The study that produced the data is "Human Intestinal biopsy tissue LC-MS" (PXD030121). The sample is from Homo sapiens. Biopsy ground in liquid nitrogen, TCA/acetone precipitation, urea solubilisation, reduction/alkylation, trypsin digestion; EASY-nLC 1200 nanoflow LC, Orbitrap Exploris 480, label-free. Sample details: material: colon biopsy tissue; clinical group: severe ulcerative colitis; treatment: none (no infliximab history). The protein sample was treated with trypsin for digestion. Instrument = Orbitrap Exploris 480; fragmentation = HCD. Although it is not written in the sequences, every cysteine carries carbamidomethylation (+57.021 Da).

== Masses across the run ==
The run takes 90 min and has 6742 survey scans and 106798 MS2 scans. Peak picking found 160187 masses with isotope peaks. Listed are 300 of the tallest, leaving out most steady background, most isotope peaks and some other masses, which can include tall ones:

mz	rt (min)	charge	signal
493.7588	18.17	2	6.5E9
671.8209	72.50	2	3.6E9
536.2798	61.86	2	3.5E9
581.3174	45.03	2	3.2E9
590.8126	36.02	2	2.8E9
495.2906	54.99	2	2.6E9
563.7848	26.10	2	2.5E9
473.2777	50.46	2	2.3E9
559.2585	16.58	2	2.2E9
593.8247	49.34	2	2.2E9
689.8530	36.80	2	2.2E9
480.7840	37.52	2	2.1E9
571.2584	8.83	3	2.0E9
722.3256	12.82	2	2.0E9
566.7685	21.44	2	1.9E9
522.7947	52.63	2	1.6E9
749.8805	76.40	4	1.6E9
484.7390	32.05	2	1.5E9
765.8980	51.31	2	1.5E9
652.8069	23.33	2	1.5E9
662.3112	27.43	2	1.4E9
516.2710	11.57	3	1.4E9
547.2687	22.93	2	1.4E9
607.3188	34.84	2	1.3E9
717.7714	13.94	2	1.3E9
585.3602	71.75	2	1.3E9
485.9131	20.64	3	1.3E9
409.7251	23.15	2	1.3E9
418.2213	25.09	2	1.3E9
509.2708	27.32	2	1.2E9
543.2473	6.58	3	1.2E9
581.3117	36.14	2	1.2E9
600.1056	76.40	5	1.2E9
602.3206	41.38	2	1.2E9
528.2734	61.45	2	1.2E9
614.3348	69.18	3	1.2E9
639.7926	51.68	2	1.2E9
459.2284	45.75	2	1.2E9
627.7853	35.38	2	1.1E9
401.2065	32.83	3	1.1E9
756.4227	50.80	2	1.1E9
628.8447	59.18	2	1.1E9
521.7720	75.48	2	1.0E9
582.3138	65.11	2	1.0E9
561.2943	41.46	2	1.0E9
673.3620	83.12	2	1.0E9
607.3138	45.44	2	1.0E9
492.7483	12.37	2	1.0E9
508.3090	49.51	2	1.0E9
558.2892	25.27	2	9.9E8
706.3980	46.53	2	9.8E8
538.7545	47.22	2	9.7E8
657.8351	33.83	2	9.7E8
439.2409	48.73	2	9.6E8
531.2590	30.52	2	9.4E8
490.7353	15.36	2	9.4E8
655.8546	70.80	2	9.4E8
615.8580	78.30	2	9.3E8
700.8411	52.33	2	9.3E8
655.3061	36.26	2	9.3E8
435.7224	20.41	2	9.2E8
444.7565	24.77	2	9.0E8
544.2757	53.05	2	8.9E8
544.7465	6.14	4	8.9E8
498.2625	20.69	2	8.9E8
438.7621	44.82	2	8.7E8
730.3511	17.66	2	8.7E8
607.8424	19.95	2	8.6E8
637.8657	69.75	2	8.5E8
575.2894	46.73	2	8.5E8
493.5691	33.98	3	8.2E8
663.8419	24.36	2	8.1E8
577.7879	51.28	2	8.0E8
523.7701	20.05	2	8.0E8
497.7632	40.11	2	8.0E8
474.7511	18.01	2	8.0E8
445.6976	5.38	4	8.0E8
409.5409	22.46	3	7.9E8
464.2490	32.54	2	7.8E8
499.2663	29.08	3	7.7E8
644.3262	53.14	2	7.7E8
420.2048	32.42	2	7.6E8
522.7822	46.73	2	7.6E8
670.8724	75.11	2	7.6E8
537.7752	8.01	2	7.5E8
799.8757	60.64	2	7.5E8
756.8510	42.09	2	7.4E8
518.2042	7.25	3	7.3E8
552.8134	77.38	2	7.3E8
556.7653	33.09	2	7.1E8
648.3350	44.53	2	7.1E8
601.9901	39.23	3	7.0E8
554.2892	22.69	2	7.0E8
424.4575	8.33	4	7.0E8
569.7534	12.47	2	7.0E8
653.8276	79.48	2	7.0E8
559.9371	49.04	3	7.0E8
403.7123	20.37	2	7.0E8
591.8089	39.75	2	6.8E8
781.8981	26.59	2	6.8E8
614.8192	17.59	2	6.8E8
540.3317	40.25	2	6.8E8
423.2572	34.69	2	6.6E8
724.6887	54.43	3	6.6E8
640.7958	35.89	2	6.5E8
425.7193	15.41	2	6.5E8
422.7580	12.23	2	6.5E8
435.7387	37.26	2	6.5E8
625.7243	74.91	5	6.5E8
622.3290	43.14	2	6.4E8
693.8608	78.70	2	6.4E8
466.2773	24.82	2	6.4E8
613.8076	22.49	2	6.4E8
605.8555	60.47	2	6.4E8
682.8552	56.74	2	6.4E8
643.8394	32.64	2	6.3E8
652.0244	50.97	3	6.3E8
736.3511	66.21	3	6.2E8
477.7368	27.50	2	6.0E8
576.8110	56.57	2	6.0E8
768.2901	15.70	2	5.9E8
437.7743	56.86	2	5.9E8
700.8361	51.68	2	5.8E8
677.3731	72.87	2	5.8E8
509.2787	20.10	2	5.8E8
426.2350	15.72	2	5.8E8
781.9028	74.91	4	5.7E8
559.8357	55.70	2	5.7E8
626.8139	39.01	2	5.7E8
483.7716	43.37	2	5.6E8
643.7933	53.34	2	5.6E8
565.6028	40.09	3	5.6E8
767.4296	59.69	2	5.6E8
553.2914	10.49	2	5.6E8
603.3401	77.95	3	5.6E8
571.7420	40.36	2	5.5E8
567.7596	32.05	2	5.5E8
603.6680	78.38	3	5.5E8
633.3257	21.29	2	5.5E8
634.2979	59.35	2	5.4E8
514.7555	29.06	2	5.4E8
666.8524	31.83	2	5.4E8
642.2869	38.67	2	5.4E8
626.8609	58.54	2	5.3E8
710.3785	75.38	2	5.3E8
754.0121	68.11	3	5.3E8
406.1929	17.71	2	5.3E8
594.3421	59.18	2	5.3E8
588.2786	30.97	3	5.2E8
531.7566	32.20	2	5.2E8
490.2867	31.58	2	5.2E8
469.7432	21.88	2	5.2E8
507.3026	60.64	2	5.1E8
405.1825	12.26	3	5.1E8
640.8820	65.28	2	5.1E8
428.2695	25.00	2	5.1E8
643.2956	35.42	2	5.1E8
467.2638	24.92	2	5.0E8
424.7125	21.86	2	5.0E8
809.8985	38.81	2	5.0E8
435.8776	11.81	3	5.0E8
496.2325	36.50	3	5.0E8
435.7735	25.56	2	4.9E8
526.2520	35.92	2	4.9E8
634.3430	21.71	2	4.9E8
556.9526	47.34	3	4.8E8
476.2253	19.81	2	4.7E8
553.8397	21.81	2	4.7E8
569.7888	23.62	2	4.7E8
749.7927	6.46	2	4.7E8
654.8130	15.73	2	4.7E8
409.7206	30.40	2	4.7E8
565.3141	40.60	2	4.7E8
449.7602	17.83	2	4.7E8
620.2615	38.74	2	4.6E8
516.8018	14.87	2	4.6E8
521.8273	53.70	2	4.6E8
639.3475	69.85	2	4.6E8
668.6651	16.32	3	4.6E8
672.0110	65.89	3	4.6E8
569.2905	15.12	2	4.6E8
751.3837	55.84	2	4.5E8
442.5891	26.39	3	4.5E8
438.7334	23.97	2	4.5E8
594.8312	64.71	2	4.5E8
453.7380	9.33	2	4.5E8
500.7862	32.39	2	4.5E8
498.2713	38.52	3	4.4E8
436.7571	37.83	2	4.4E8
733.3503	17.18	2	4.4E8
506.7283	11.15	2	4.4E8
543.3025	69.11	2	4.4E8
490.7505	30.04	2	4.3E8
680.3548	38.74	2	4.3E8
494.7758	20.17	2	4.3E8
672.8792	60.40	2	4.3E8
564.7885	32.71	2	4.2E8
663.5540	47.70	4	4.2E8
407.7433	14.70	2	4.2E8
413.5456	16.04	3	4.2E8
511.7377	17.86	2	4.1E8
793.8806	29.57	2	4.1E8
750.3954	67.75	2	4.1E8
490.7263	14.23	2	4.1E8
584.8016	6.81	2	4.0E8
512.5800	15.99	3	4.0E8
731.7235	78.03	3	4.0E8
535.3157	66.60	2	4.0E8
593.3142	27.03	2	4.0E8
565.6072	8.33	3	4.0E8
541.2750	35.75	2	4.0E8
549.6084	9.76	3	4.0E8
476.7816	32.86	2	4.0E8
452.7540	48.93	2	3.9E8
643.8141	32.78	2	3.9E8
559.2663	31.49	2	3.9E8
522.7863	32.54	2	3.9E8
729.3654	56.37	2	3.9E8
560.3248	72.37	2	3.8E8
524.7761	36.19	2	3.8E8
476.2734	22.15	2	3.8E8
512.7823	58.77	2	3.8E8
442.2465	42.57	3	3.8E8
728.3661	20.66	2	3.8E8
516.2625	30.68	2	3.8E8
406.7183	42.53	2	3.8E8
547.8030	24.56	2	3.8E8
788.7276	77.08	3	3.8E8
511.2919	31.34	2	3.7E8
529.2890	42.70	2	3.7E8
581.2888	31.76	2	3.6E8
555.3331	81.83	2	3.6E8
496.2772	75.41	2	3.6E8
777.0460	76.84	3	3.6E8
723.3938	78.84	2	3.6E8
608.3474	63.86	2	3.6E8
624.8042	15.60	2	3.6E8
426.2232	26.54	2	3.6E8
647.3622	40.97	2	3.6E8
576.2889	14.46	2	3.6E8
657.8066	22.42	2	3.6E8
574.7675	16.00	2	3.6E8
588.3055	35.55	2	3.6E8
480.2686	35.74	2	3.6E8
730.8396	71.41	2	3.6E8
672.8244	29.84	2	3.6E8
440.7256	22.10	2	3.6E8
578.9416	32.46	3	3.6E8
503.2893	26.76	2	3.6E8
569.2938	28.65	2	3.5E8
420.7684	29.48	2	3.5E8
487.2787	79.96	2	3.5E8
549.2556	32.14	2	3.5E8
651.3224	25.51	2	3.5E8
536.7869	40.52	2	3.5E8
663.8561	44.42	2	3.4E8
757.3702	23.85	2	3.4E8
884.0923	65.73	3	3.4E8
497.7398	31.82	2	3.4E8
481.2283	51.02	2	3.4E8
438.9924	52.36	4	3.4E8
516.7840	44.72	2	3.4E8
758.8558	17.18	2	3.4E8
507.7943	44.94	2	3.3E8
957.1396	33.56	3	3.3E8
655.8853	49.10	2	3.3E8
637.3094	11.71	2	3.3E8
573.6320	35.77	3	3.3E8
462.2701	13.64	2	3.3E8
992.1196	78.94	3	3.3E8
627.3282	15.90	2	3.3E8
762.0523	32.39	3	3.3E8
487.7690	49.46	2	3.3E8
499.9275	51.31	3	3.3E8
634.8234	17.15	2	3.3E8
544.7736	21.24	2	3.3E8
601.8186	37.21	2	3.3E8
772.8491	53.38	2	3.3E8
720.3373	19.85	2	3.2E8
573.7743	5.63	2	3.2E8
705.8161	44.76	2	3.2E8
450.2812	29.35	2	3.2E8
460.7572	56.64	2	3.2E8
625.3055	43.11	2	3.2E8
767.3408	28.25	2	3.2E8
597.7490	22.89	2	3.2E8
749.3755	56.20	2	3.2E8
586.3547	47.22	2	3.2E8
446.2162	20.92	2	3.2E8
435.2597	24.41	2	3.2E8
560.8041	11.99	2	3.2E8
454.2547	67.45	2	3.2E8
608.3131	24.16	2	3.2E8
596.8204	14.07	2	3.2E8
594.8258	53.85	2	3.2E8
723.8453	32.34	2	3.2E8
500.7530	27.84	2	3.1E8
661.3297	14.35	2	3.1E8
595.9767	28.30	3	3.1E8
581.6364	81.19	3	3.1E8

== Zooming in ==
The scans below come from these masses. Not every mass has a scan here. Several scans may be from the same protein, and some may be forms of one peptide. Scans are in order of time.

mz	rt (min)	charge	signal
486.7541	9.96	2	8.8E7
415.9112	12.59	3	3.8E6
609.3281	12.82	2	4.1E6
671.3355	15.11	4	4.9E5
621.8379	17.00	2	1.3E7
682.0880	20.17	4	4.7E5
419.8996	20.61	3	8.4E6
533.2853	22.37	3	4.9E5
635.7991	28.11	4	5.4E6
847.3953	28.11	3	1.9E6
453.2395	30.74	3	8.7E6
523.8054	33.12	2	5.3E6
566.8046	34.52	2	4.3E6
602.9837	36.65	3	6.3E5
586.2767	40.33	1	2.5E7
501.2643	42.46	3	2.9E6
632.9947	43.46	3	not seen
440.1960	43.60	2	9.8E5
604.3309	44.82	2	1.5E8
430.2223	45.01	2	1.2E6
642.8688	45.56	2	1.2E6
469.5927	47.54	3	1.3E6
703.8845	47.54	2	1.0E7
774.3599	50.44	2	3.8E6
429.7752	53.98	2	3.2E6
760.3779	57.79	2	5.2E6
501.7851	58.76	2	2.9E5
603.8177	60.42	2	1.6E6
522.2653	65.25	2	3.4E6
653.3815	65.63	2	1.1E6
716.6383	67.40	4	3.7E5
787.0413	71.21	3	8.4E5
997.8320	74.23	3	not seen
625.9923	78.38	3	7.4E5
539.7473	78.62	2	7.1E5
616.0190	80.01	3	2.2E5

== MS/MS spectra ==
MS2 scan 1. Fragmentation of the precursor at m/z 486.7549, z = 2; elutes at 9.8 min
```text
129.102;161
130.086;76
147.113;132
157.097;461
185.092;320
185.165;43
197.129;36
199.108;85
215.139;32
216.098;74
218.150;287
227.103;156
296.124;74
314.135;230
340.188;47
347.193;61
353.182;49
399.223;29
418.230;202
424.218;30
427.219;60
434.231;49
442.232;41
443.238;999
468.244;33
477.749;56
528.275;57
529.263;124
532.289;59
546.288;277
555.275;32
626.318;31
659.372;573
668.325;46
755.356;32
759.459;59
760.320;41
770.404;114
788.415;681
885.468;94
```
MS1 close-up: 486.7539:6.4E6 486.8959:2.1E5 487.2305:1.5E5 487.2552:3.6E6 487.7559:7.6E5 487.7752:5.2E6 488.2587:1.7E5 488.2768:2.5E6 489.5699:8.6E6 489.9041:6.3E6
Proposed peptide: SPELQAEAK (prob. 99%)
Protein: Apolipoprotein A-II (APOA2, P02652)
Fragment assignments:
y(1) 147.11
y(2) 218.15
y(3) 347.19
y(4) 418.23
y(5) 546.29
y(6) 659.37
y(7) 788.42
y(8) 885.47
y(8)²⁺ 443.24
b(2) 185.09
b(3) 314.14
b(4) 427.22
b(5) 555.28
b(6) 626.32
b(7) 755.36
y(1)-H2O 129.10
y(1)-NH3 130.09
y(5)-H2O 528.28
y(5)-NH3 529.26
y(7)-H2O 770.40
y(8)-H2O²⁺ 434.23
b(3)-H2O 296.12
a(2) 157.10
a(4) 399.22
prec-H2O²⁺ 477.75
internal PE-CO 199.11
internal PE 227.10
internal PEL 340.19
internal ELQA 442.23
internal PELQ 468.24
internal PELQAE 668.33

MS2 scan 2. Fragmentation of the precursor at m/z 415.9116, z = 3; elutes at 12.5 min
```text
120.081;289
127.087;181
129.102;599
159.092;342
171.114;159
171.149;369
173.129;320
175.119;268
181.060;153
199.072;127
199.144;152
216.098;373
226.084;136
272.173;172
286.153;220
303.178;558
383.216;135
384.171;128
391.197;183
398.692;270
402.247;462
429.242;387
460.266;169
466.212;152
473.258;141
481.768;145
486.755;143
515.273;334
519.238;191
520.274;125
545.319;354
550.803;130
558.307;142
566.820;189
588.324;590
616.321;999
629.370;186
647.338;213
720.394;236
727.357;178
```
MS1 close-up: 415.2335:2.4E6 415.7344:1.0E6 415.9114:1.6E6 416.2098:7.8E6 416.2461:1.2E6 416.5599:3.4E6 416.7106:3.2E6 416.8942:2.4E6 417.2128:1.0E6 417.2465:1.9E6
Proposed peptide: LGLAK(+43.01)SIHHAR (prob. 50%) / (+43.01)-LGLAKSIHHAR (prob. 20%)
Protein: Small ribosomal subunit protein uS4 (RPS9, P46781), if the peptide is right
Fragment assignments, assuming the first:
y(1) 175.12
y(3) 383.22
y(4) 520.27
y(6) 720.39
y(8)²⁺ 481.77
y(10)²⁺ 566.82
b(2) 171.11
y(8)-NH3²⁺ 473.26
y(10)-NH3²⁺ 558.31

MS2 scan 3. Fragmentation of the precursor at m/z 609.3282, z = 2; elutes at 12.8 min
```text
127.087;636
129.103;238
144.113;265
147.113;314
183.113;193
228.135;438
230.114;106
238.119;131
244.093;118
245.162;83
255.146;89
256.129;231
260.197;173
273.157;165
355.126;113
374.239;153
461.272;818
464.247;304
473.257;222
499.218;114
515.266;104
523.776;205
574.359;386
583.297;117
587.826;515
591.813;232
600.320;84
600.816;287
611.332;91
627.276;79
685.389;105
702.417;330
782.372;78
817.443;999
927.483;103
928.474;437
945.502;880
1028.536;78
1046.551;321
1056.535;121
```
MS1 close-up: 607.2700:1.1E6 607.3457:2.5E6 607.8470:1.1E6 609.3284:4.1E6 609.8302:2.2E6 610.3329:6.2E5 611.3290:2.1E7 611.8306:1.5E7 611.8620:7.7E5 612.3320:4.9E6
Proposed peptide: QKSGNEKGELK (prob. 98%)
Protein: Nuclear valosin-containing protein-like (NVL, O15381)
Fragment assignments:
y(1) 147.11
y(2) 260.20
y(5) 574.36
y(7) 817.44
b(5) 515.27
y(1)-H2O 129.10
y(6)-H2O 685.39
b(6)-NH3 627.28
prec-H2O²⁺ 600.32
prec-NH3²⁺ 600.82
internal KSG-H2O 255.15
internal KSG 273.16

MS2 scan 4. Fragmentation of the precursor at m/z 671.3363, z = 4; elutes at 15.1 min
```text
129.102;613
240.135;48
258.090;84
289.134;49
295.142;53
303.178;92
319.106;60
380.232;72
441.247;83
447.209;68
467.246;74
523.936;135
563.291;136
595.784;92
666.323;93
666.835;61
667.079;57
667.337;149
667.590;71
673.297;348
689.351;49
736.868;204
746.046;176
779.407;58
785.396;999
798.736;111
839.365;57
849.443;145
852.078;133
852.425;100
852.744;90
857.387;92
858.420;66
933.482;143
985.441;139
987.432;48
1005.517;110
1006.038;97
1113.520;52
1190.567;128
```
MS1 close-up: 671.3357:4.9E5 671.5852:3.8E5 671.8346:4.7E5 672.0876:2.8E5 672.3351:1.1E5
Proposed peptide: KCSAPEPSQKPPGKPCPGLAYEQR (prob. 99%)
Protein: Properdin (CFP, P27918)
Fragment assignments:
y(2) 303.18
y(5) 666.32
y(6) 779.41
y(8) 933.48
y(8)²⁺ 467.25
y(10) 1190.57
y(10)²⁺ 595.78
y(13)²⁺ 736.87
y(14)²⁺ 785.40
y(14)³⁺ 523.94
y(15)²⁺ 849.44
y(18)²⁺ 1005.52
y(20)³⁺ 746.05
y(22)³⁺ 798.74
y(23)³⁺ 852.08
b(2) 289.13
b(4) 447.21
b(6) 673.30
b(8) 857.39
b(9) 985.44
b(8)-H2O 839.37
prec-H2O⁴⁺ 666.84
prec-NH3⁴⁺ 667.08
internal PC 258.09
internal CSA 319.11
internal KPPG 380.23
internal PSQK 441.25

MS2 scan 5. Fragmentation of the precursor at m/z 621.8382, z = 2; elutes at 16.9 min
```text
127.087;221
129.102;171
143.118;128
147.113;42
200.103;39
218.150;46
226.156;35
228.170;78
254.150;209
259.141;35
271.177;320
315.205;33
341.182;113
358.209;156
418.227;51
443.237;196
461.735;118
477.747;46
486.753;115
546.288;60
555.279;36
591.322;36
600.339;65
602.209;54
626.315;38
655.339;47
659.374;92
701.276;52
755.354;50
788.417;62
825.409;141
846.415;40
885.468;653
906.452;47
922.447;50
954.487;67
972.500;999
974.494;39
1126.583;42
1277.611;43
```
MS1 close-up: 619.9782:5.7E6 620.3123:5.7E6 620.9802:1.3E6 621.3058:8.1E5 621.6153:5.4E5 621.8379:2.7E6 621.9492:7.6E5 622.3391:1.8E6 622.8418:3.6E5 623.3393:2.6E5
Compared with scan 1, this peptide measures about 270.17 Da heavier. Recurring here: scan 1's y(1), y(2), y(4), y(5), y(6), y(7), y(8) and y(8)²⁺.
Proposed peptide: VK(+43.01)SPELQAEAK (prob. 90%)
Protein: Apolipoprotein A-II (APOA2, P02652)
Fragment assignments:
y(1) 147.11
y(2) 218.15
y(4) 418.23
y(5) 546.29
y(6) 659.37
y(7) 788.42
y(8) 885.47
y(8)²⁺ 443.24
y(9) 972.50
y(9)²⁺ 486.75
b(2) 271.18
b(3) 358.21
y(1)-H2O 129.10
y(9)-H2O 954.49
y(9)-H2O²⁺ 477.75
y(10)-NH3 1126.58
b(2)-NH3 254.15
b(3)-NH3 341.18
internal QA 200.10
internal K(+43.01)S 259.14

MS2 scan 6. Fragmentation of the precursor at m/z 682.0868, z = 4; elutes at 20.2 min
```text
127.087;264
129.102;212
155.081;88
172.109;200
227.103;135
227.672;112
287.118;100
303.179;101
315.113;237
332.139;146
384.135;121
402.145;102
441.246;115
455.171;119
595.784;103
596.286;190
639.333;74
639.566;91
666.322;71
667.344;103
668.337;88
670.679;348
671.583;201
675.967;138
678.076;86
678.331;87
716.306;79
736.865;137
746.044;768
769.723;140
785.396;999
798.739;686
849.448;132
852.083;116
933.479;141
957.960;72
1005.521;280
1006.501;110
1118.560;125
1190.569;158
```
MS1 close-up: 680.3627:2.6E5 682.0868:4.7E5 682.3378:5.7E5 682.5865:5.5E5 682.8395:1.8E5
Relative to scan 4, the neutral mass is about 43.00 Da heavier. Recurring here: that scan's y(10)²⁺, y(13)²⁺, y(14)²⁺, y(15)²⁺, y(18)²⁺, y(20)³⁺, y(22)³⁺ and y(23)³⁺. Shifted by that mass: scan 4's b(2) to 332.14, b(6) to 716.31.
Proposed peptide: K(+43.01)CSAPEPSQKPPGKPCPGLAYEQR (prob. 70%) / (+43.01)-KCSAPEPSQKPPGKPCPGLAYEQR (prob. 15%)
Protein: Properdin (CFP, P27918)
Fragment assignments, assuming the first:
y(2) 303.18
y(5) 666.32
y(8) 933.48
y(10) 1190.57
y(10)²⁺ 595.78
y(13)²⁺ 736.87
y(14)²⁺ 785.40
y(15)²⁺ 849.45
y(18)²⁺ 1005.52
y(18)³⁺ 670.68
y(20)²⁺ 1118.56
y(20)³⁺ 746.04
y(21)³⁺ 769.72
y(22)³⁺ 798.74
y(23)³⁺ 852.08
b(2) 332.14
b(6) 716.31
b(2)-NH3 315.11
b(3)-NH3 402.15
internal PG-CO 127.09
internal PG 155.08
internal PE 227.10
internal PSQK 441.25
internal PCPGLA 596.29
internal PEPSQK 667.34

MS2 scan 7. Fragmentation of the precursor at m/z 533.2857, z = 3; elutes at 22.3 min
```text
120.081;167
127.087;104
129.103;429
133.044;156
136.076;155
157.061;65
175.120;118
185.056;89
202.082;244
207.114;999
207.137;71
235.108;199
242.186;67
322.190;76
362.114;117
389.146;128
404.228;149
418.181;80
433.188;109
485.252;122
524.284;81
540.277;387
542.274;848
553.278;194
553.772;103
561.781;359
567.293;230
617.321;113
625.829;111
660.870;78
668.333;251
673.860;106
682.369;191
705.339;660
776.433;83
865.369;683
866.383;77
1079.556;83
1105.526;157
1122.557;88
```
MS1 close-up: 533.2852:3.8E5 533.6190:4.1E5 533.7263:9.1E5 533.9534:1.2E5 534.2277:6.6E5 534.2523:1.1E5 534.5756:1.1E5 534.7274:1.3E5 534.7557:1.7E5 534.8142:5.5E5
Proposed peptide: SFLKPGEK(+43.01)TYTQR (prob. 80%) / SFLK(+43.01)PGEKTYTQR (prob. 5%)
Protein: Paraspeckle component 1 (PSPC1, Q8WXF1)
Fragment assignments, assuming the first:
y(1) 175.12
y(3) 404.23
y(4) 567.29
y(5) 668.33
y(9) 1122.56
y(9)²⁺ 561.78
y(10)²⁺ 625.83
y(11)²⁺ 682.37
b(2) 235.11
y(9)-NH3 1105.53
y(9)-NH3²⁺ 553.28
y(10)-NH3²⁺ 617.32
y(11)-NH3²⁺ 673.86
a(2) 207.11
internal LK 242.19
F immonium 120.08
Y immonium 136.08

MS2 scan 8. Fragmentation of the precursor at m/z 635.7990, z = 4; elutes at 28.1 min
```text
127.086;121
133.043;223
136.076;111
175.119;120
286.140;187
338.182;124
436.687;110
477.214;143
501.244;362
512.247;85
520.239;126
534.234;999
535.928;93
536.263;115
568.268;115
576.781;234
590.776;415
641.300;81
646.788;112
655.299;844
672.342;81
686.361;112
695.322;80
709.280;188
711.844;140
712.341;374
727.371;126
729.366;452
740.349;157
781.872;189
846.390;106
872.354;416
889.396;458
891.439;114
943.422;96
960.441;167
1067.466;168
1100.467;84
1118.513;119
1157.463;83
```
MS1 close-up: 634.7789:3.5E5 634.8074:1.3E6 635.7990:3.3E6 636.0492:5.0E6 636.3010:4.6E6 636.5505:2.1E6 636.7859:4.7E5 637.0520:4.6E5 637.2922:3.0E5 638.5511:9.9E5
Proposed peptide: TGVHHYSGNNIELGTACGK(+43.01)YYR (prob. 90%)
Protein: Large ribosomal subunit protein eL30 (RPL30, P62888)
Fragment assignments:
y(1) 175.12
y(2) 338.18
y(3) 501.24
y(4) 672.34
y(5) 729.37
y(6) 889.40
y(7) 960.44
y(9) 1118.51
b(6) 695.32
b(9)²⁺ 477.21
b(10) 1067.47
b(10)²⁺ 534.23
b(11)²⁺ 590.78
b(12)²⁺ 655.30
b(13)²⁺ 711.84
b(14)²⁺ 740.35
y(5)-NH3 712.34
y(6)-NH3²⁺ 436.69
b(12)-NH3²⁺ 646.79
b(15)-H2O²⁺ 781.87
C(cam) immonium 133.04
Y immonium 136.08

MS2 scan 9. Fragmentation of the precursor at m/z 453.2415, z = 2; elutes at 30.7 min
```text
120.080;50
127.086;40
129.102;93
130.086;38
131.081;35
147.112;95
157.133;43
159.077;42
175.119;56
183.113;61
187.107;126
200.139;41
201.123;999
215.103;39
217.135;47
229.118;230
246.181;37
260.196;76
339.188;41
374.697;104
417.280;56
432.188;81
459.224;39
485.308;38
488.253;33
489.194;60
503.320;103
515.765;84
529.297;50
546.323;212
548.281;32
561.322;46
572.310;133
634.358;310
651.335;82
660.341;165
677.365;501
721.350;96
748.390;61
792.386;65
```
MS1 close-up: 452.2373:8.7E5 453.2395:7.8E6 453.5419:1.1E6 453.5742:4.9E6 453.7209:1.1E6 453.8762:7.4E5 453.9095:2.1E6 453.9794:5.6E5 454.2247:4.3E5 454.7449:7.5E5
Proposed peptide: DLMEK(+43.01)VK (prob. 90%)
Protein: Apolipoprotein A-II (APOA2, P02652)
Fragment assignments:
y(1) 147.11
y(2) 246.18
y(3) 417.28
y(4) 546.32
y(5) 677.37
y(5)²⁺ 339.19
b(2) 229.12
b(4) 489.19
y(1)-H2O 129.10
y(1)-NH3 130.09
y(4)-NH3 529.30
y(5)-NH3 660.34
a(2) 201.12
internal MEK(+43.01) 432.19

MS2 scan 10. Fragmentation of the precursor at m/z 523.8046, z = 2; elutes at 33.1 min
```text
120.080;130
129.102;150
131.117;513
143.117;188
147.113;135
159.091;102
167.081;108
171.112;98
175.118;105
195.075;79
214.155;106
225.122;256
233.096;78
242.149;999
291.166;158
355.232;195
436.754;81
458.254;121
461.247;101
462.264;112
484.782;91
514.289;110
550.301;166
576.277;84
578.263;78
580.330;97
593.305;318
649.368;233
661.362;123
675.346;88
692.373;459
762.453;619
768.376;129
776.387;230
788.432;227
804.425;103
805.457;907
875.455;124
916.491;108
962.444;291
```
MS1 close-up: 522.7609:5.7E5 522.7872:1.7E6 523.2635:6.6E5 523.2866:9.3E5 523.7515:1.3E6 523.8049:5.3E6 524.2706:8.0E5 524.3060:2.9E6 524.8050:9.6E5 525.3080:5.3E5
Proposed peptide: LQLVMK(+43.01)SGK (prob. 90%)
Protein: Large ribosomal subunit protein eL30 (RPL30, P62888)
Fragment assignments:
y(1) 147.11
y(3) 291.17
y(4) 462.26
y(5) 593.31
y(6) 692.37
y(7) 805.46
b(2) 242.15
b(3) 355.23
y(1)-H2O 129.10
y(5)-NH3 576.28
y(6)-NH3 675.35
y(7)-NH3 788.43
y(8)-NH3 916.49
y(8)-H2O²⁺ 458.25
b(2)-NH3 225.12
a(2) 214.16

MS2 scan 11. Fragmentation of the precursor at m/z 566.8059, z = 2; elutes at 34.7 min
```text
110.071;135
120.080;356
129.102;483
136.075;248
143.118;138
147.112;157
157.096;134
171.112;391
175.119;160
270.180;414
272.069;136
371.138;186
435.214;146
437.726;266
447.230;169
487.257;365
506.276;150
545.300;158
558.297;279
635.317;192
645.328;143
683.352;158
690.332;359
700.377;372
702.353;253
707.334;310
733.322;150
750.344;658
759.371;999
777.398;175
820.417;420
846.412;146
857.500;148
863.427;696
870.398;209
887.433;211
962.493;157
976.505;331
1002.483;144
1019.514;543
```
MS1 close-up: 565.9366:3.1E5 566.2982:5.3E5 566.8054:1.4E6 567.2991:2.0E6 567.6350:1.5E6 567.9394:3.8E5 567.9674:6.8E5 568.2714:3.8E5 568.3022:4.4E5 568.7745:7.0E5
Proposed peptide: IGVLDEGK(+43.01)MK (prob. 90%)
Protein: Small ribosomal subunit protein uS4 (RPS9, P46781)
Fragment assignments:
y(1) 147.11
y(4) 506.28
y(5) 635.32
y(6) 750.34
y(7) 863.43
y(8) 962.49
y(9) 1019.51
b(2) 171.11
b(3) 270.18
y(1)-H2O 129.10
y(6)-NH3 733.32
y(9)-NH3 1002.48
a(2) 143.12

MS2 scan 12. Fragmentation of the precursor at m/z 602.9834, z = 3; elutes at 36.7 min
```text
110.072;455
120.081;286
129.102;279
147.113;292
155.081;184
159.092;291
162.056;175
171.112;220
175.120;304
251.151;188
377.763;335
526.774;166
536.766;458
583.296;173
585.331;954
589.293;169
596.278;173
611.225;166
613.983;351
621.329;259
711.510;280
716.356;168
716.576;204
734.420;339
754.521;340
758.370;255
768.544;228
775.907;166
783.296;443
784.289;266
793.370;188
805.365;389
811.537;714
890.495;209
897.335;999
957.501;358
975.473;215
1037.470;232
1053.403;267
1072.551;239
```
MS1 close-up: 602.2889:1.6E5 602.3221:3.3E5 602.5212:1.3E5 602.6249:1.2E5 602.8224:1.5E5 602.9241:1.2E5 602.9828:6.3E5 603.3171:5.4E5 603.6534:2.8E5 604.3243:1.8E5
Proposed peptide: HNEETGDNVGPLIIK(+43.01)K (prob. 30%) / TPLTHALPGLSEQEGQK selected as M+1 (prob. 25%)
Protein: CDGSH iron-sulfur domain-containing protein 1 (CISD1, Q9NZ45), if the peptide is right
Fragment assignments, assuming the first:
y(1) 147.11
y(6) 754.52
y(6)²⁺ 377.76
y(7) 811.54
b(7) 783.30
b(8) 897.34
y(1)-H2O 129.10
H immonium 110.07

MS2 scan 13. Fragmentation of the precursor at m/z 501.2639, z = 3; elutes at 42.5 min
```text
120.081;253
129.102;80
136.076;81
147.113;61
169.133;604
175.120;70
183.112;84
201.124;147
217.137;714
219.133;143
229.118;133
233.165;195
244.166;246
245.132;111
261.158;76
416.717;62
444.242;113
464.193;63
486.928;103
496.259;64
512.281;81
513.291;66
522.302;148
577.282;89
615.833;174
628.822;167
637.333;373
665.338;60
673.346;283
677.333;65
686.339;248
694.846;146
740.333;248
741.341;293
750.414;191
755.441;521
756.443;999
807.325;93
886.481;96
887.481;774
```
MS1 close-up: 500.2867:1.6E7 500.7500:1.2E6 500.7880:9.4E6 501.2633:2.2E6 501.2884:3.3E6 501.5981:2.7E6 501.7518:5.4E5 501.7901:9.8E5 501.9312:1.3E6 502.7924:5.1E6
Proposed peptide: (+43.01)-LDSQKHIDFSLR (prob. 50%) / LDSQK(+43.01)HIDFSLR (prob. 35%)
Protein: Small ribosomal subunit protein uS4 (RPS9, P46781)
Fragment assignments, assuming the first:
y(1) 175.12
y(4) 522.30
y(5) 637.33
y(6) 750.41
y(7) 887.48
y(7)²⁺ 444.24
y(10)²⁺ 615.83
y(11)²⁺ 673.35
a(1) 129.10
F immonium 120.08

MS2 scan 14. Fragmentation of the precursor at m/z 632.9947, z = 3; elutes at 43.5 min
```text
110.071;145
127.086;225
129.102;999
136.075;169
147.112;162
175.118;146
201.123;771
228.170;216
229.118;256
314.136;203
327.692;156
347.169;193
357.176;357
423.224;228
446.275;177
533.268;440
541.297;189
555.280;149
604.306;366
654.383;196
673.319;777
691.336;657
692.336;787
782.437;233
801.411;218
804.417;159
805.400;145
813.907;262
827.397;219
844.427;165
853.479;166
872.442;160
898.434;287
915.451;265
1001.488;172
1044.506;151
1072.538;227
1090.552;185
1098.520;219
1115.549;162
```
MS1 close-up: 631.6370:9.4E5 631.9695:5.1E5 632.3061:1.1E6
Proposed peptide: VKSPELQAEAK(+43.01)SYFEK (prob. 90%)
Protein: Apolipoprotein A-II (APOA2, P02652)
Fragment assignments:
y(1) 147.11
y(3) 423.22
y(5) 673.32
y(6) 844.43
y(7) 915.45
y(8) 1044.51
y(9) 1115.55
b(2) 228.17
b(5) 541.30
b(6) 654.38
b(6)²⁺ 327.69
b(7) 782.44
b(8) 853.48
y(1)-H2O 129.10
y(6)-NH3 827.40
y(7)-NH3 898.43
y(9)-NH3 1098.52
internal SPE 314.14
Y immonium 136.08

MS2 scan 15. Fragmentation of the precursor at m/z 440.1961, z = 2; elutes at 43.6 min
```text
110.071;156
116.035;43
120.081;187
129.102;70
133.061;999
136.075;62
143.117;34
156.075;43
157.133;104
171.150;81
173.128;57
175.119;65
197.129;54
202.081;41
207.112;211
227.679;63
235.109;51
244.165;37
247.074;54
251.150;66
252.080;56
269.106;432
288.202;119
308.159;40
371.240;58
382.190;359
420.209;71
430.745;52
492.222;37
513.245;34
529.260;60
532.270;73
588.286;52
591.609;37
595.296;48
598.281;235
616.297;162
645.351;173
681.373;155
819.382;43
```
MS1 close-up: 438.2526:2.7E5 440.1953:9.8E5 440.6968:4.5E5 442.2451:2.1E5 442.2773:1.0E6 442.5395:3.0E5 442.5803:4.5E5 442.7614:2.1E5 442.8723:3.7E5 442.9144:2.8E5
Proposed peptide: MHIFSMN (prob. 98%)
Protein: SUMO-activating enzyme subunit 2 (UBA2, Q9UBT2)
Fragment assignments:
y(1) 133.06
b(2) 269.11
b(3) 382.19
b(4) 529.26
b(5) 616.30
y(1)-NH3 116.04
y(2)-NH3 247.07
b(5)-H2O 598.28
internal FS-CO 207.11
internal FS 235.11
internal HI 251.15
H immonium 110.07
F immonium 120.08

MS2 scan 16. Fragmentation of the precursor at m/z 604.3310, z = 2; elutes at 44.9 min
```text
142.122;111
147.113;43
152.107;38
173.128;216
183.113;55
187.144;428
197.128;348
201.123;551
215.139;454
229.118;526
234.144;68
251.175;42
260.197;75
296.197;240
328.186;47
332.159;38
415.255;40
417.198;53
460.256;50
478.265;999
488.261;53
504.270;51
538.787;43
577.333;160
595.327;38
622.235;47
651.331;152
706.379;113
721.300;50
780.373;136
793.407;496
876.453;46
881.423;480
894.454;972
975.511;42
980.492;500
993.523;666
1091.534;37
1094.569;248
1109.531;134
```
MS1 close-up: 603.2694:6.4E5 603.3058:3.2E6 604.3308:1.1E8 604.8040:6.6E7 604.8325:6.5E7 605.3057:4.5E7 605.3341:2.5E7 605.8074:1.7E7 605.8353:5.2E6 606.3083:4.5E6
Proposed peptide: ITVTSEVPFSK (prob. 99%)
Protein: Large ribosomal subunit protein eL22 (RPL22, P35268)
Fragment assignments:
y(1) 147.11
y(2) 234.14
y(4) 478.27
y(5) 577.33
y(6) 706.38
y(7) 793.41
y(8) 894.45
y(9) 993.52
y(10) 1094.57
b(2) 215.14
b(4) 415.26
y(4)-H2O 460.26
y(9)-H2O 975.51
y(9)-H2O²⁺ 488.26
y(10)-H2O²⁺ 538.79
b(2)-H2O 197.13
b(3)-H2O 296.20
a(2) 187.14
prec-H2O²⁺ 595.33
internal TV-CO 173.13
internal TV-H2O 183.11
internal TV 201.12
internal PFS 332.16
internal VTSE 417.20
Apparently also in the isolation window: VEVTEFEDIK [z=2] - b(2) 229.12, y(2) 260.20, b(3) 328.19, y(5) 651.33, y(6) 780.37, y(7) 881.42, y(8) 980.49, y(9) 1109.53

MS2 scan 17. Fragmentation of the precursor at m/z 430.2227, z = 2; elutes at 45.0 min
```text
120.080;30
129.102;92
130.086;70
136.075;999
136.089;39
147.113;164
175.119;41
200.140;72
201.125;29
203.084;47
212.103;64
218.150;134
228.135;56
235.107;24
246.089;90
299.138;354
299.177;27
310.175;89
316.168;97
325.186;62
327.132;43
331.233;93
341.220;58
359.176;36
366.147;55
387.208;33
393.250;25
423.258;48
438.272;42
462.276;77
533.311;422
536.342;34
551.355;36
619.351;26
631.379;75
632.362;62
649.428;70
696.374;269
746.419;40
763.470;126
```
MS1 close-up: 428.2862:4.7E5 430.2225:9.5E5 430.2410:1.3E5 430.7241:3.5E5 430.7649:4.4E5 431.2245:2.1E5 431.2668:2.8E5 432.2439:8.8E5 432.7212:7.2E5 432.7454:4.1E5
Proposed peptide: YYAMLAK (prob. 99%)
Protein: Large ribosomal subunit protein eL30 (RPL30, P62888)
Fragment assignments:
y(1) 147.11
y(2) 218.15
y(3) 331.23
y(4) 462.28
y(5) 533.31
y(6) 696.37
b(2) 327.13
y(1)-H2O 129.10
y(1)-NH3 130.09
y(2)-H2O 200.14
y(2)-NH3 201.13
a(2) 299.14
internal AM 203.08
internal YA 235.11
internal AML 316.17
internal YAM 366.15
internal AMLA 387.21
Y immonium 136.08

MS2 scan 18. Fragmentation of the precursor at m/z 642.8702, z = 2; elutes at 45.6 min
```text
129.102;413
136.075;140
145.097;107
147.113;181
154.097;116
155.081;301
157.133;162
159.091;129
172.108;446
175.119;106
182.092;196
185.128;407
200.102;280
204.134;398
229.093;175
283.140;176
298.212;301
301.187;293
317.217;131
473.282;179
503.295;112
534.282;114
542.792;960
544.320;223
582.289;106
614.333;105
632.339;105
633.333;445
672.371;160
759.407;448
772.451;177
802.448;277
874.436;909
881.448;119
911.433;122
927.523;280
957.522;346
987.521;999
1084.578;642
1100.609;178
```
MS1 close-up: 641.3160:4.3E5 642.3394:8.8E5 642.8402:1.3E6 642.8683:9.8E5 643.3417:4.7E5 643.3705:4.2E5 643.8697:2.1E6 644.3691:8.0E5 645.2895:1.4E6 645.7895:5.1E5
Proposed peptide: LAILDSQAGQIR (prob. 99%)
Protein: Pleckstrin homology-like domain family B member 1 (PHLDB1, Q86UU1)
Fragment assignments:
y(1) 175.12
y(4) 473.28
y(5) 544.32
y(6) 672.37
y(7) 759.41
y(8) 874.44
y(9) 987.52
y(10) 1100.61
b(2) 185.13
b(3) 298.21
a(2) 157.13

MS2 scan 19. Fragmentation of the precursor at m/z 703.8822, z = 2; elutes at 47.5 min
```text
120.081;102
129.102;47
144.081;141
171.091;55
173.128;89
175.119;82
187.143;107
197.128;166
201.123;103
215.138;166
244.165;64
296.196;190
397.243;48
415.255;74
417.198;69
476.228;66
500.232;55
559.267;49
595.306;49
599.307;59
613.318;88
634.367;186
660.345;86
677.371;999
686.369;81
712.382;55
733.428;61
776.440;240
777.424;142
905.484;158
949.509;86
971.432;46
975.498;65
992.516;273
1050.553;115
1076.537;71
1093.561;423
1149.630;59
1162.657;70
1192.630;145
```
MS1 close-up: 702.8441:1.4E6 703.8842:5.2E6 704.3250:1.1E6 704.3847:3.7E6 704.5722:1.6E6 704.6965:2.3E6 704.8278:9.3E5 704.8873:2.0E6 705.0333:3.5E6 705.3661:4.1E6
Against scan 16, the neutral mass is about 199.10 Da heavier. Shared peaks include scan 16's b(2) and b(4). Moved by the same mass: scan 16's y(4) to 677.37 (y(5) here), y(5) to 776.44 (y(6) here), y(6) to 905.48 (y(7) here), y(7) to 992.52 (y(8) here), y(8) to 1093.56 (y(9) here).
Proposed peptide: ITVTSEVPFSK(+43.01)R (prob. 90%)
Protein: Large ribosomal subunit protein eL22 (RPL22, P35268)
Fragment assignments:
y(1) 175.12
y(5) 677.37
y(6) 776.44
y(7) 905.48
y(8) 992.52
y(9) 1093.56
y(10) 1192.63
b(2) 215.14
b(4) 415.26
y(5)-NH3 660.35
y(9)-NH3 1076.54
b(2)-H2O 197.13
b(3)-H2O 296.20
b(4)-H2O 397.24
b(6)-H2O 613.32
b(7)-H2O 712.38
a(2) 187.14
internal TV-CO 173.13
internal TV 201.12
internal VTSE 417.20
F immonium 120.08

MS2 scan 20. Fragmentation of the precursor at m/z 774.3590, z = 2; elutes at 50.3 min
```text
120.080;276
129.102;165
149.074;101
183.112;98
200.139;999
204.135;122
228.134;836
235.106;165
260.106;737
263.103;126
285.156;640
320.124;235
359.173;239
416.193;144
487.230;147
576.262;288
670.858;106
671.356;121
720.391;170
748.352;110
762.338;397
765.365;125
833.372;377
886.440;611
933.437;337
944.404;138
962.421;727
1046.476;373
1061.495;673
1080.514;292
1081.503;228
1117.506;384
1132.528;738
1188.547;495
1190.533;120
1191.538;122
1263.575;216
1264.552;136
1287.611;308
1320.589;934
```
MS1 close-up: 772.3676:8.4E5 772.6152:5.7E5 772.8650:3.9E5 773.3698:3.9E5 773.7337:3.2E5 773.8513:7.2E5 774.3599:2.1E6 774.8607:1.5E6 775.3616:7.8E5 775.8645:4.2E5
Proposed peptide: NLGMAVEAWNEEGK (prob. 99%)
Protein: Acetoacetyl-CoA synthetase (AACS, Q86V21)
Fragment assignments:
y(2) 204.14
y(5) 576.26
y(6) 762.34
y(7) 833.37
y(8) 962.42
y(9) 1061.50
y(10) 1132.53
y(11) 1263.58
y(12) 1320.59
b(2) 228.13
b(3) 285.16
b(4) 416.19
b(5) 487.23
y(1)-H2O 129.10
y(8)-H2O 944.40
a(2) 200.14
internal GMA 260.11
internal GMAV 359.17

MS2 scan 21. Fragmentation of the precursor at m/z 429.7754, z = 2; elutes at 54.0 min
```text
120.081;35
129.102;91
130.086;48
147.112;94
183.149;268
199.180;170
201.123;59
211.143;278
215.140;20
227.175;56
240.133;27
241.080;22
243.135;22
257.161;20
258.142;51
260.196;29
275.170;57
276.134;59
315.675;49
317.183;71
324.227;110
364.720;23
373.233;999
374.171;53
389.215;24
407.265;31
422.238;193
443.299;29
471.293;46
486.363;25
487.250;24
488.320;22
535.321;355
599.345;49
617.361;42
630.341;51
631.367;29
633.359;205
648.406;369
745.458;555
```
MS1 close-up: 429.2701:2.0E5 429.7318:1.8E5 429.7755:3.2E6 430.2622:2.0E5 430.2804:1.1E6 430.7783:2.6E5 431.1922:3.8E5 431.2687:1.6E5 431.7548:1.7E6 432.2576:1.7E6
Proposed peptide: IPLIFQK (prob. 99%)
Protein: Rho GTPase-activating protein 18 (ARHGAP18, Q8N392)
Fragment assignments:
y(1) 147.11
y(2) 275.17
y(3) 422.24
y(4) 535.32
y(5) 648.41
y(6) 745.46
y(6)²⁺ 373.23
b(2) 211.14
b(3) 324.23
y(1)-H2O 129.10
y(1)-NH3 130.09
y(2)-H2O 257.16
y(2)-NH3 258.14
y(6)-NH3²⁺ 364.72
a(2) 183.15
internal LI-CO 199.18
internal LI 227.18
internal FQ 276.13
internal IFQ 389.22
internal PLIF 471.29
F immonium 120.08

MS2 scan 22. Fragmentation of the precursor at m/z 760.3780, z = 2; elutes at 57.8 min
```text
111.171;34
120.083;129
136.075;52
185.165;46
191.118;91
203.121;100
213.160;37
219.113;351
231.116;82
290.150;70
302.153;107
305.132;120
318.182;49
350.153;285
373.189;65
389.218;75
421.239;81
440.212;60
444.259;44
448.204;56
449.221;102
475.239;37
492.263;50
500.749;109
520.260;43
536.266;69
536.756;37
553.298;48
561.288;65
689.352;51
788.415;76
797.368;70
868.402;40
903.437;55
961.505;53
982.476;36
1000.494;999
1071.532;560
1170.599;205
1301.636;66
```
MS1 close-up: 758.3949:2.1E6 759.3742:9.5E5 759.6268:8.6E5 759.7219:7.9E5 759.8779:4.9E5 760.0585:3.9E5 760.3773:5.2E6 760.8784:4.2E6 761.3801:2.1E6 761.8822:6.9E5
Proposed peptide: FAMVAPDVQIEDGK (prob. 99%)
Protein: SUMO-activating enzyme subunit 2 (UBA2, Q9UBT2)
Fragment assignments:
y(4) 448.20
y(5) 561.29
y(6) 689.35
y(7) 788.42
y(8) 903.44
y(9) 1000.49
y(9)²⁺ 500.75
y(10) 1071.53
y(10)²⁺ 536.27
y(11) 1170.60
y(12) 1301.64
b(2) 219.11
b(3) 350.15
b(4) 449.22
b(5) 520.26
y(9)-H2O 982.48
a(2) 191.12
a(5) 492.26
internal MV-CO 203.12
internal MV 231.12
internal AMV 302.15
internal AMVA 373.19
internal PDVQ 440.21
internal PDVQI 553.30
F immonium 120.08

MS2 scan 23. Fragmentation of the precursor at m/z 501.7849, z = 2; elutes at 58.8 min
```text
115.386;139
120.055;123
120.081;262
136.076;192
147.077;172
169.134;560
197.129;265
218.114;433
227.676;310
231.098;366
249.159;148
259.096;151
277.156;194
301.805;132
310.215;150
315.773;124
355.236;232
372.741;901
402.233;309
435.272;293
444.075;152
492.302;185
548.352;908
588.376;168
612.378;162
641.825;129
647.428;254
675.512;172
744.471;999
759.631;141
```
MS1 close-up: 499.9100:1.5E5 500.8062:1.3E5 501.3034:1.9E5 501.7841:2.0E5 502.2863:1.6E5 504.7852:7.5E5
Proposed peptide: EEPVLFLR (prob. 98%)
Protein: Paladin (PALD1, Q9ULE6)
Fragment assignments:
y(3) 435.27
y(4) 548.35
y(5) 647.43
y(6) 744.47
y(6)²⁺ 372.74
b(2) 259.10
a(2) 231.10
internal PV-CO 169.13
internal PV 197.13
internal PVL 310.22
F immonium 120.08

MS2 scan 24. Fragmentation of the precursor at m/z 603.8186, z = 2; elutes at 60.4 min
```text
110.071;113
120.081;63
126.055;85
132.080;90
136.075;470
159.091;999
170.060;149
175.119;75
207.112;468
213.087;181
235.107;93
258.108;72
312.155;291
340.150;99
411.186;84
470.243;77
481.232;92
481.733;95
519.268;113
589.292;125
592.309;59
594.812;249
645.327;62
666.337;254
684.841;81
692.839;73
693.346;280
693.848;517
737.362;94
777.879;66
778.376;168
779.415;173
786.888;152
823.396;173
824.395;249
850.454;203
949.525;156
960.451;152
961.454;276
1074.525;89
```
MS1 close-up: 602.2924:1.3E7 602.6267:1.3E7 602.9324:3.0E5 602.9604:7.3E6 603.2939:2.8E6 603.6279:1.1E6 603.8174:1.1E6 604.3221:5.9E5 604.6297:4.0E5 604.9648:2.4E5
Proposed peptide: QEVALFAAAMR (prob. 99%)
Protein: Acetoacetyl-CoA synthetase (AACS, Q86V21)
Fragment assignments:
y(1) 175.12
y(5) 519.27
y(6) 666.34
y(7) 779.42
y(8) 850.45
y(9) 949.53
b(2) 258.11
b(3)-NH3 340.15
b(4)-NH3 411.19
prec-H2O²⁺ 594.81
F immonium 120.08

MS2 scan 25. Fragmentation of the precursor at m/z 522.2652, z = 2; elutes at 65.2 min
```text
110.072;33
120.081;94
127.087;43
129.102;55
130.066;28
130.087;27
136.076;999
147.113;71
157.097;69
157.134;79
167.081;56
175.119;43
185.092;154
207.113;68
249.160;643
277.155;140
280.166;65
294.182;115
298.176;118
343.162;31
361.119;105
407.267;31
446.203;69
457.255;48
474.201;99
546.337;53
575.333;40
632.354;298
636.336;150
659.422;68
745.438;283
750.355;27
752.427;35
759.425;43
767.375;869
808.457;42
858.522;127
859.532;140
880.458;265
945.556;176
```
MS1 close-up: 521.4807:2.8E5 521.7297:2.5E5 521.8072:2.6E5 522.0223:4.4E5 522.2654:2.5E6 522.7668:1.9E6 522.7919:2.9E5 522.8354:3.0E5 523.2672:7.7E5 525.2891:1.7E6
Proposed peptide: YLMDNLFK (prob. 99%)
Protein: BCL2/adenovirus E1B 19 kDa protein-interacting protein 2 (BNIP2, Q12982)
Fragment assignments:
y(1) 147.11
y(2) 294.18
y(3) 407.27
y(5) 636.34
y(6) 767.38
y(7) 880.46
b(2) 277.16
b(6) 750.36
y(1)-H2O 129.10
y(1)-NH3 130.09
a(2) 249.16
internal DNL 343.16
internal MDN 361.12
internal LMDN 474.20
F immonium 120.08
Y immonium 136.08

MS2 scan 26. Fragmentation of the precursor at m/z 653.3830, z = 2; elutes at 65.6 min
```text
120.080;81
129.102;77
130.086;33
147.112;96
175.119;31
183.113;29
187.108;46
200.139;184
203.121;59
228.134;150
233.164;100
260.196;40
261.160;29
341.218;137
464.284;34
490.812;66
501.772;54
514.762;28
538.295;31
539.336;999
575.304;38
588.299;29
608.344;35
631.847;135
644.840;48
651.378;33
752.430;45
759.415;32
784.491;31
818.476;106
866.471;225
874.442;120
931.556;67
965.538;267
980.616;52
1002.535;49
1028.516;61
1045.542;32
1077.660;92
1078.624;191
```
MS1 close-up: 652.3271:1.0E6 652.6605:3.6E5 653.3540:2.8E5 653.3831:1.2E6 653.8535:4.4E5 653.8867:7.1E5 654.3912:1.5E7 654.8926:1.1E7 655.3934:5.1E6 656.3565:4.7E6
Proposed peptide: NLLVNTLYTVR (prob. 99%)
Protein: Sortilin-related receptor (SORL1, Q92673)
Fragment assignments:
y(1) 175.12
y(4) 538.30
y(5) 651.38
y(6) 752.43
y(7) 866.47
y(8) 965.54
y(9) 1078.62
b(2) 228.13
b(3) 341.22
a(2) 200.14

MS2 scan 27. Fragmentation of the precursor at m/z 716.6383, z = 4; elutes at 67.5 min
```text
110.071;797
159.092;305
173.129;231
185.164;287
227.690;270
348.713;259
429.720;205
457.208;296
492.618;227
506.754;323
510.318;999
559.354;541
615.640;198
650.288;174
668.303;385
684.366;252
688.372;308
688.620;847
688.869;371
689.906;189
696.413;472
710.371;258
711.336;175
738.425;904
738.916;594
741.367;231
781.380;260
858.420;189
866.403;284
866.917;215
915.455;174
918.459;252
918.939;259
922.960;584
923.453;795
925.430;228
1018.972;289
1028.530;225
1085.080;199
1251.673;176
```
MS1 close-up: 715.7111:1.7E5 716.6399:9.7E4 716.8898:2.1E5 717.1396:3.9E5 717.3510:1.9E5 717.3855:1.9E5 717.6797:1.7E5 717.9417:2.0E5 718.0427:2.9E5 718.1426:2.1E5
Proposed peptide: LPGSIQHVYGAQHPPFDPLLHGTLLR (prob. 60%)
Protein: TBC1 domain family member 22A (TBC1D22A, Q8WUA7), if the peptide is right
Fragment assignments:
y(5) 559.35
y(6) 696.41
y(6)²⁺ 348.71
y(9)²⁺ 510.32
y(12)²⁺ 689.91
y(13)²⁺ 738.43
y(13)³⁺ 492.62
y(25)⁴⁺ 688.37
b(17)²⁺ 922.96
b(17)³⁺ 615.64
internal PPFD 457.21
H immonium 110.07
y(25)⁴⁺+i 688.62
y(25)⁴⁺+2i 688.87

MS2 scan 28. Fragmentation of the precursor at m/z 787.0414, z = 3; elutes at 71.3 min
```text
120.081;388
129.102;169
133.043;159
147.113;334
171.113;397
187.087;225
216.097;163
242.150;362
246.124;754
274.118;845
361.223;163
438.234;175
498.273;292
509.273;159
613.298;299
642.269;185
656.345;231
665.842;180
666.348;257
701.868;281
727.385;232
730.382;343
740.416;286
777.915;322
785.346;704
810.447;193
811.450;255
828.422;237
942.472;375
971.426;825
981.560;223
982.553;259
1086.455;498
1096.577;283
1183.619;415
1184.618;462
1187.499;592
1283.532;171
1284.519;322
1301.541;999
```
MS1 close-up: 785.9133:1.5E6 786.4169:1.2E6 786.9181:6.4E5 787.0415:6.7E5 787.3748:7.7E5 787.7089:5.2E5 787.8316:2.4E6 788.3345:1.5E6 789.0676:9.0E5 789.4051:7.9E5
Proposed peptide: GLLGGGVSVEDCCLNTAFAYQK (prob. 90%)
Protein: Properdin (CFP, P27918)
Fragment assignments:
y(1) 147.11
y(3) 438.23
y(4) 509.27
y(5) 656.35
y(6) 727.39
y(7) 828.42
y(8) 942.47
b(2) 171.11
b(9) 740.42
y(1)-H2O 129.10
F immonium 120.08
C(cam) immonium 133.04

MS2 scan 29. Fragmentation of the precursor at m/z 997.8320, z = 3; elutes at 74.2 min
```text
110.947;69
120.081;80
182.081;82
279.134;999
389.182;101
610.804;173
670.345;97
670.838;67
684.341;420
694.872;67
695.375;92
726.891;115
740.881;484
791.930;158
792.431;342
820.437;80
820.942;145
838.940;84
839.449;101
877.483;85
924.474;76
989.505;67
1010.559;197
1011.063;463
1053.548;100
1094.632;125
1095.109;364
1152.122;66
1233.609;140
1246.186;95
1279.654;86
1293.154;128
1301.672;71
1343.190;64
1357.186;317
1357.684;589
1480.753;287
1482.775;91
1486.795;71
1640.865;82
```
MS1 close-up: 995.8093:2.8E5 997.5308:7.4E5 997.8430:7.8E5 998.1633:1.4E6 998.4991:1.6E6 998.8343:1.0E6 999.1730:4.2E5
Proposed peptide: RVVQELDHGGEFIPVTSLQSSTGFQPY (prob. 90%)
Protein: Gasdermin-D (GSDMD, P57764)
Fragment assignments:
y(1) 182.08
y(2) 279.13
b(11)²⁺ 610.80
b(12)²⁺ 684.34
b(13) 1480.75
b(13)²⁺ 740.88
b(15)²⁺ 838.94
b(19)²⁺ 1053.55
b(24)²⁺ 1293.15
b(25)²⁺ 1357.19
y(3)-H2O 389.18
b(2)-NH3²⁺ 120.08
b(17)-NH3²⁺ 924.47
b(15)²⁺+i 839.45
b(25)²⁺+i 1357.68

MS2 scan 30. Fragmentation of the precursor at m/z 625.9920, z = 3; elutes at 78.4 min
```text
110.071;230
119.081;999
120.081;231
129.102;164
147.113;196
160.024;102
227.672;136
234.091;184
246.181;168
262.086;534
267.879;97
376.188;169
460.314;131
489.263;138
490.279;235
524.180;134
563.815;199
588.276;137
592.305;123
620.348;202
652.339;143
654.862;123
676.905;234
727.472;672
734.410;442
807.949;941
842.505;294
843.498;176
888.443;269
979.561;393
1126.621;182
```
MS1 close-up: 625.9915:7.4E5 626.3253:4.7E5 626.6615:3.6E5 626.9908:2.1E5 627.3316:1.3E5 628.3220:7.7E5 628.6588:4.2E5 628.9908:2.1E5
Proposed peptide: TCFDILFHDPAVTLVK (prob. 99%)
Protein: Pantetheinase (VNN1, O95497)
Fragment assignments:
y(1) 147.11
y(2) 246.18
y(4) 460.31
y(7) 727.47
y(8) 842.51
y(9) 979.56
y(9)²⁺ 490.28
y(10) 1126.62
y(10)²⁺ 563.82
y(11)²⁺ 620.35
y(12)²⁺ 676.91
y(13)²⁺ 734.41
y(14)²⁺ 807.95
b(2) 262.09
b(4) 524.18
y(1)-H2O 129.10
a(2) 234.09
internal FDI 376.19
H immonium 110.07
F immonium 120.08

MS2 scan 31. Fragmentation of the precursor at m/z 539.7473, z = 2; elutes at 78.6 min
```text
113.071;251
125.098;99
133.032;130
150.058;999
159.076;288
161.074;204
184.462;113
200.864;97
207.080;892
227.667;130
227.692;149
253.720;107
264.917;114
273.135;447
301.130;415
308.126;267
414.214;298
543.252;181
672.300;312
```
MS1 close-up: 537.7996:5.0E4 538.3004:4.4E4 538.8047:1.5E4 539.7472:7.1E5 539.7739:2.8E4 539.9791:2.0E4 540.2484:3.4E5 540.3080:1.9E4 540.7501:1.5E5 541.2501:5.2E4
Proposed peptide: NWIEEVTGM (prob. 99%)
Protein: Calponin-3 (CNN3, Q15417)
Fragment assignments:
y(1) 150.06
y(2) 207.08
y(3) 308.13
b(2) 301.13
b(3) 414.21
b(4) 543.25
b(5) 672.30
a(2) 273.14
internal TG 159.08

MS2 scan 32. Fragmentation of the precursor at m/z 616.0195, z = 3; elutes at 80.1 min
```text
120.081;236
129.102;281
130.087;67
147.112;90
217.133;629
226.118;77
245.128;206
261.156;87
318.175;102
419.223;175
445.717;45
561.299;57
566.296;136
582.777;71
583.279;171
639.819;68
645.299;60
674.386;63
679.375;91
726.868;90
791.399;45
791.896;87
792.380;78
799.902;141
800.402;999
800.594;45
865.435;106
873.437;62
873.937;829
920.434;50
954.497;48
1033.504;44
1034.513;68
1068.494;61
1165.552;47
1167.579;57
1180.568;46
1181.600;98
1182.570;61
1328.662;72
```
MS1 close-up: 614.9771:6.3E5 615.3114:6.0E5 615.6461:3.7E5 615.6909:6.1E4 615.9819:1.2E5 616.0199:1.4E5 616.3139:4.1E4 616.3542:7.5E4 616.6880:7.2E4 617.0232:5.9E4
Proposed peptide: unidentified

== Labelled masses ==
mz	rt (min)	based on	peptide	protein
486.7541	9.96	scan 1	SPELQAEAK	APOA2
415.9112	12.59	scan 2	LGLAK(+43.01)SIHHAR (uncertain)	RPS9, if the peptide is right
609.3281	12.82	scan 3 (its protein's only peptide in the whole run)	QKSGNEKGELK	NVL (rests on one peptide)
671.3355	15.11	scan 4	KCSAPEPSQKPPGKPCPGLAYEQR	CFP
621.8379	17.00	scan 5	VK(+43.01)SPELQAEAK	APOA2
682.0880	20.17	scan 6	K(+43.01)CSAPEPSQKPPGKPCPGLAYEQR (site uncertain)	CFP
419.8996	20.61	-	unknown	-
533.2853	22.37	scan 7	SFLKPGEK(+43.01)TYTQR (site uncertain)	PSPC1
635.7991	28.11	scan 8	TGVHHYSGNNIELGTACGK(+43.01)YYR	RPL30
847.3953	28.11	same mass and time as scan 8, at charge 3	TGVHHYSGNNIELGTACGK(+43.01)YYR	RPL30
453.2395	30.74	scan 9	DLMEK(+43.01)VK	APOA2
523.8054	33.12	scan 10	LQLVMK(+43.01)SGK	RPL30
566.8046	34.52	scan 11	IGVLDEGK(+43.01)MK	RPS9
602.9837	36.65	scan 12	HNEETGDNVGPLIIK(+43.01)K (only a guess)	CISD1, if the peptide is right
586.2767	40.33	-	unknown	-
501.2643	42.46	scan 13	(+43.01)-LDSQKHIDFSLR (site uncertain)	RPS9
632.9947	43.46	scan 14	VKSPELQAEAK(+43.01)SYFEK	APOA2
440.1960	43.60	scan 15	MHIFSMN	UBA2
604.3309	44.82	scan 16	ITVTSEVPFSK	RPL22
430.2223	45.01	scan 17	YYAMLAK	RPL30
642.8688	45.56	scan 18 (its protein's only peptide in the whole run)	LAILDSQAGQIR	PHLDB1 (rests on one peptide)
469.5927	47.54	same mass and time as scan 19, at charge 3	ITVTSEVPFSK(+43.01)R	RPL22
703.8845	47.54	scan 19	ITVTSEVPFSK(+43.01)R	RPL22
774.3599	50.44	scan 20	NLGMAVEAWNEEGK	AACS
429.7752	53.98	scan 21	IPLIFQK	ARHGAP18
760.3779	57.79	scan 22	FAMVAPDVQIEDGK	UBA2
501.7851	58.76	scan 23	EEPVLFLR	PALD1
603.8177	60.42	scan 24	QEVALFAAAMR	AACS
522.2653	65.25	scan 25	YLMDNLFK	BNIP2
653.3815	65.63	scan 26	NLLVNTLYTVR	SORL1
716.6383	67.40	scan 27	LPGSIQHVYGAQHPPFDPLLHGTLLR (uncertain)	TBC1D22A, if the peptide is right
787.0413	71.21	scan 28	GLLGGGVSVEDCCLNTAFAYQK	CFP
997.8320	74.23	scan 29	RVVQELDHGGEFIPVTSLQSSTGFQPY	GSDMD
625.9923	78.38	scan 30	TCFDILFHDPAVTLVK	VNN1
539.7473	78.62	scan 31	NWIEEVTGM	CNN3
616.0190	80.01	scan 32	unknown	-

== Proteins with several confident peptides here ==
- Scans 1, 5, 9 and 14: 4 peptides of Apolipoprotein A-II (APOA2, P02652). These scans cover residues 47-67 of its 100 residues.
- Scans 4, 6 and 28: 2 peptides of Properdin (CFP, P27918). These scans cover residues 45-66 and 223-246 of its 469 residues.
- Scans 8, 10 and 17: 3 peptides of Large ribosomal subunit protein eL30 (RPL30, P62888). These scans cover residues 18-26 and 62-90 of its 115 residues.
- Scans 11 and 13: 2 peptides of Small ribosomal subunit protein uS4 (RPS9, P46781). These scans cover residues 84-93 and 151-162 of its 194 residues. Scan 2 may belong here too.
- Scans 15 and 22: 2 peptides of SUMO-activating enzyme subunit 2 (UBA2, Q9UBT2). These scans cover residues 363-369 and 473-486 of its 640 residues.
- Scans 16 and 19: 2 peptides of Large ribosomal subunit protein eL22 (RPL22, P35268). These scans cover residues 70-81 of its 128 residues.
- Scans 20 and 24: 2 peptides of Acetoacetyl-CoA synthetase (AACS, Q86V21). These scans cover residues 136-146 and 463-476 of its 672 residues.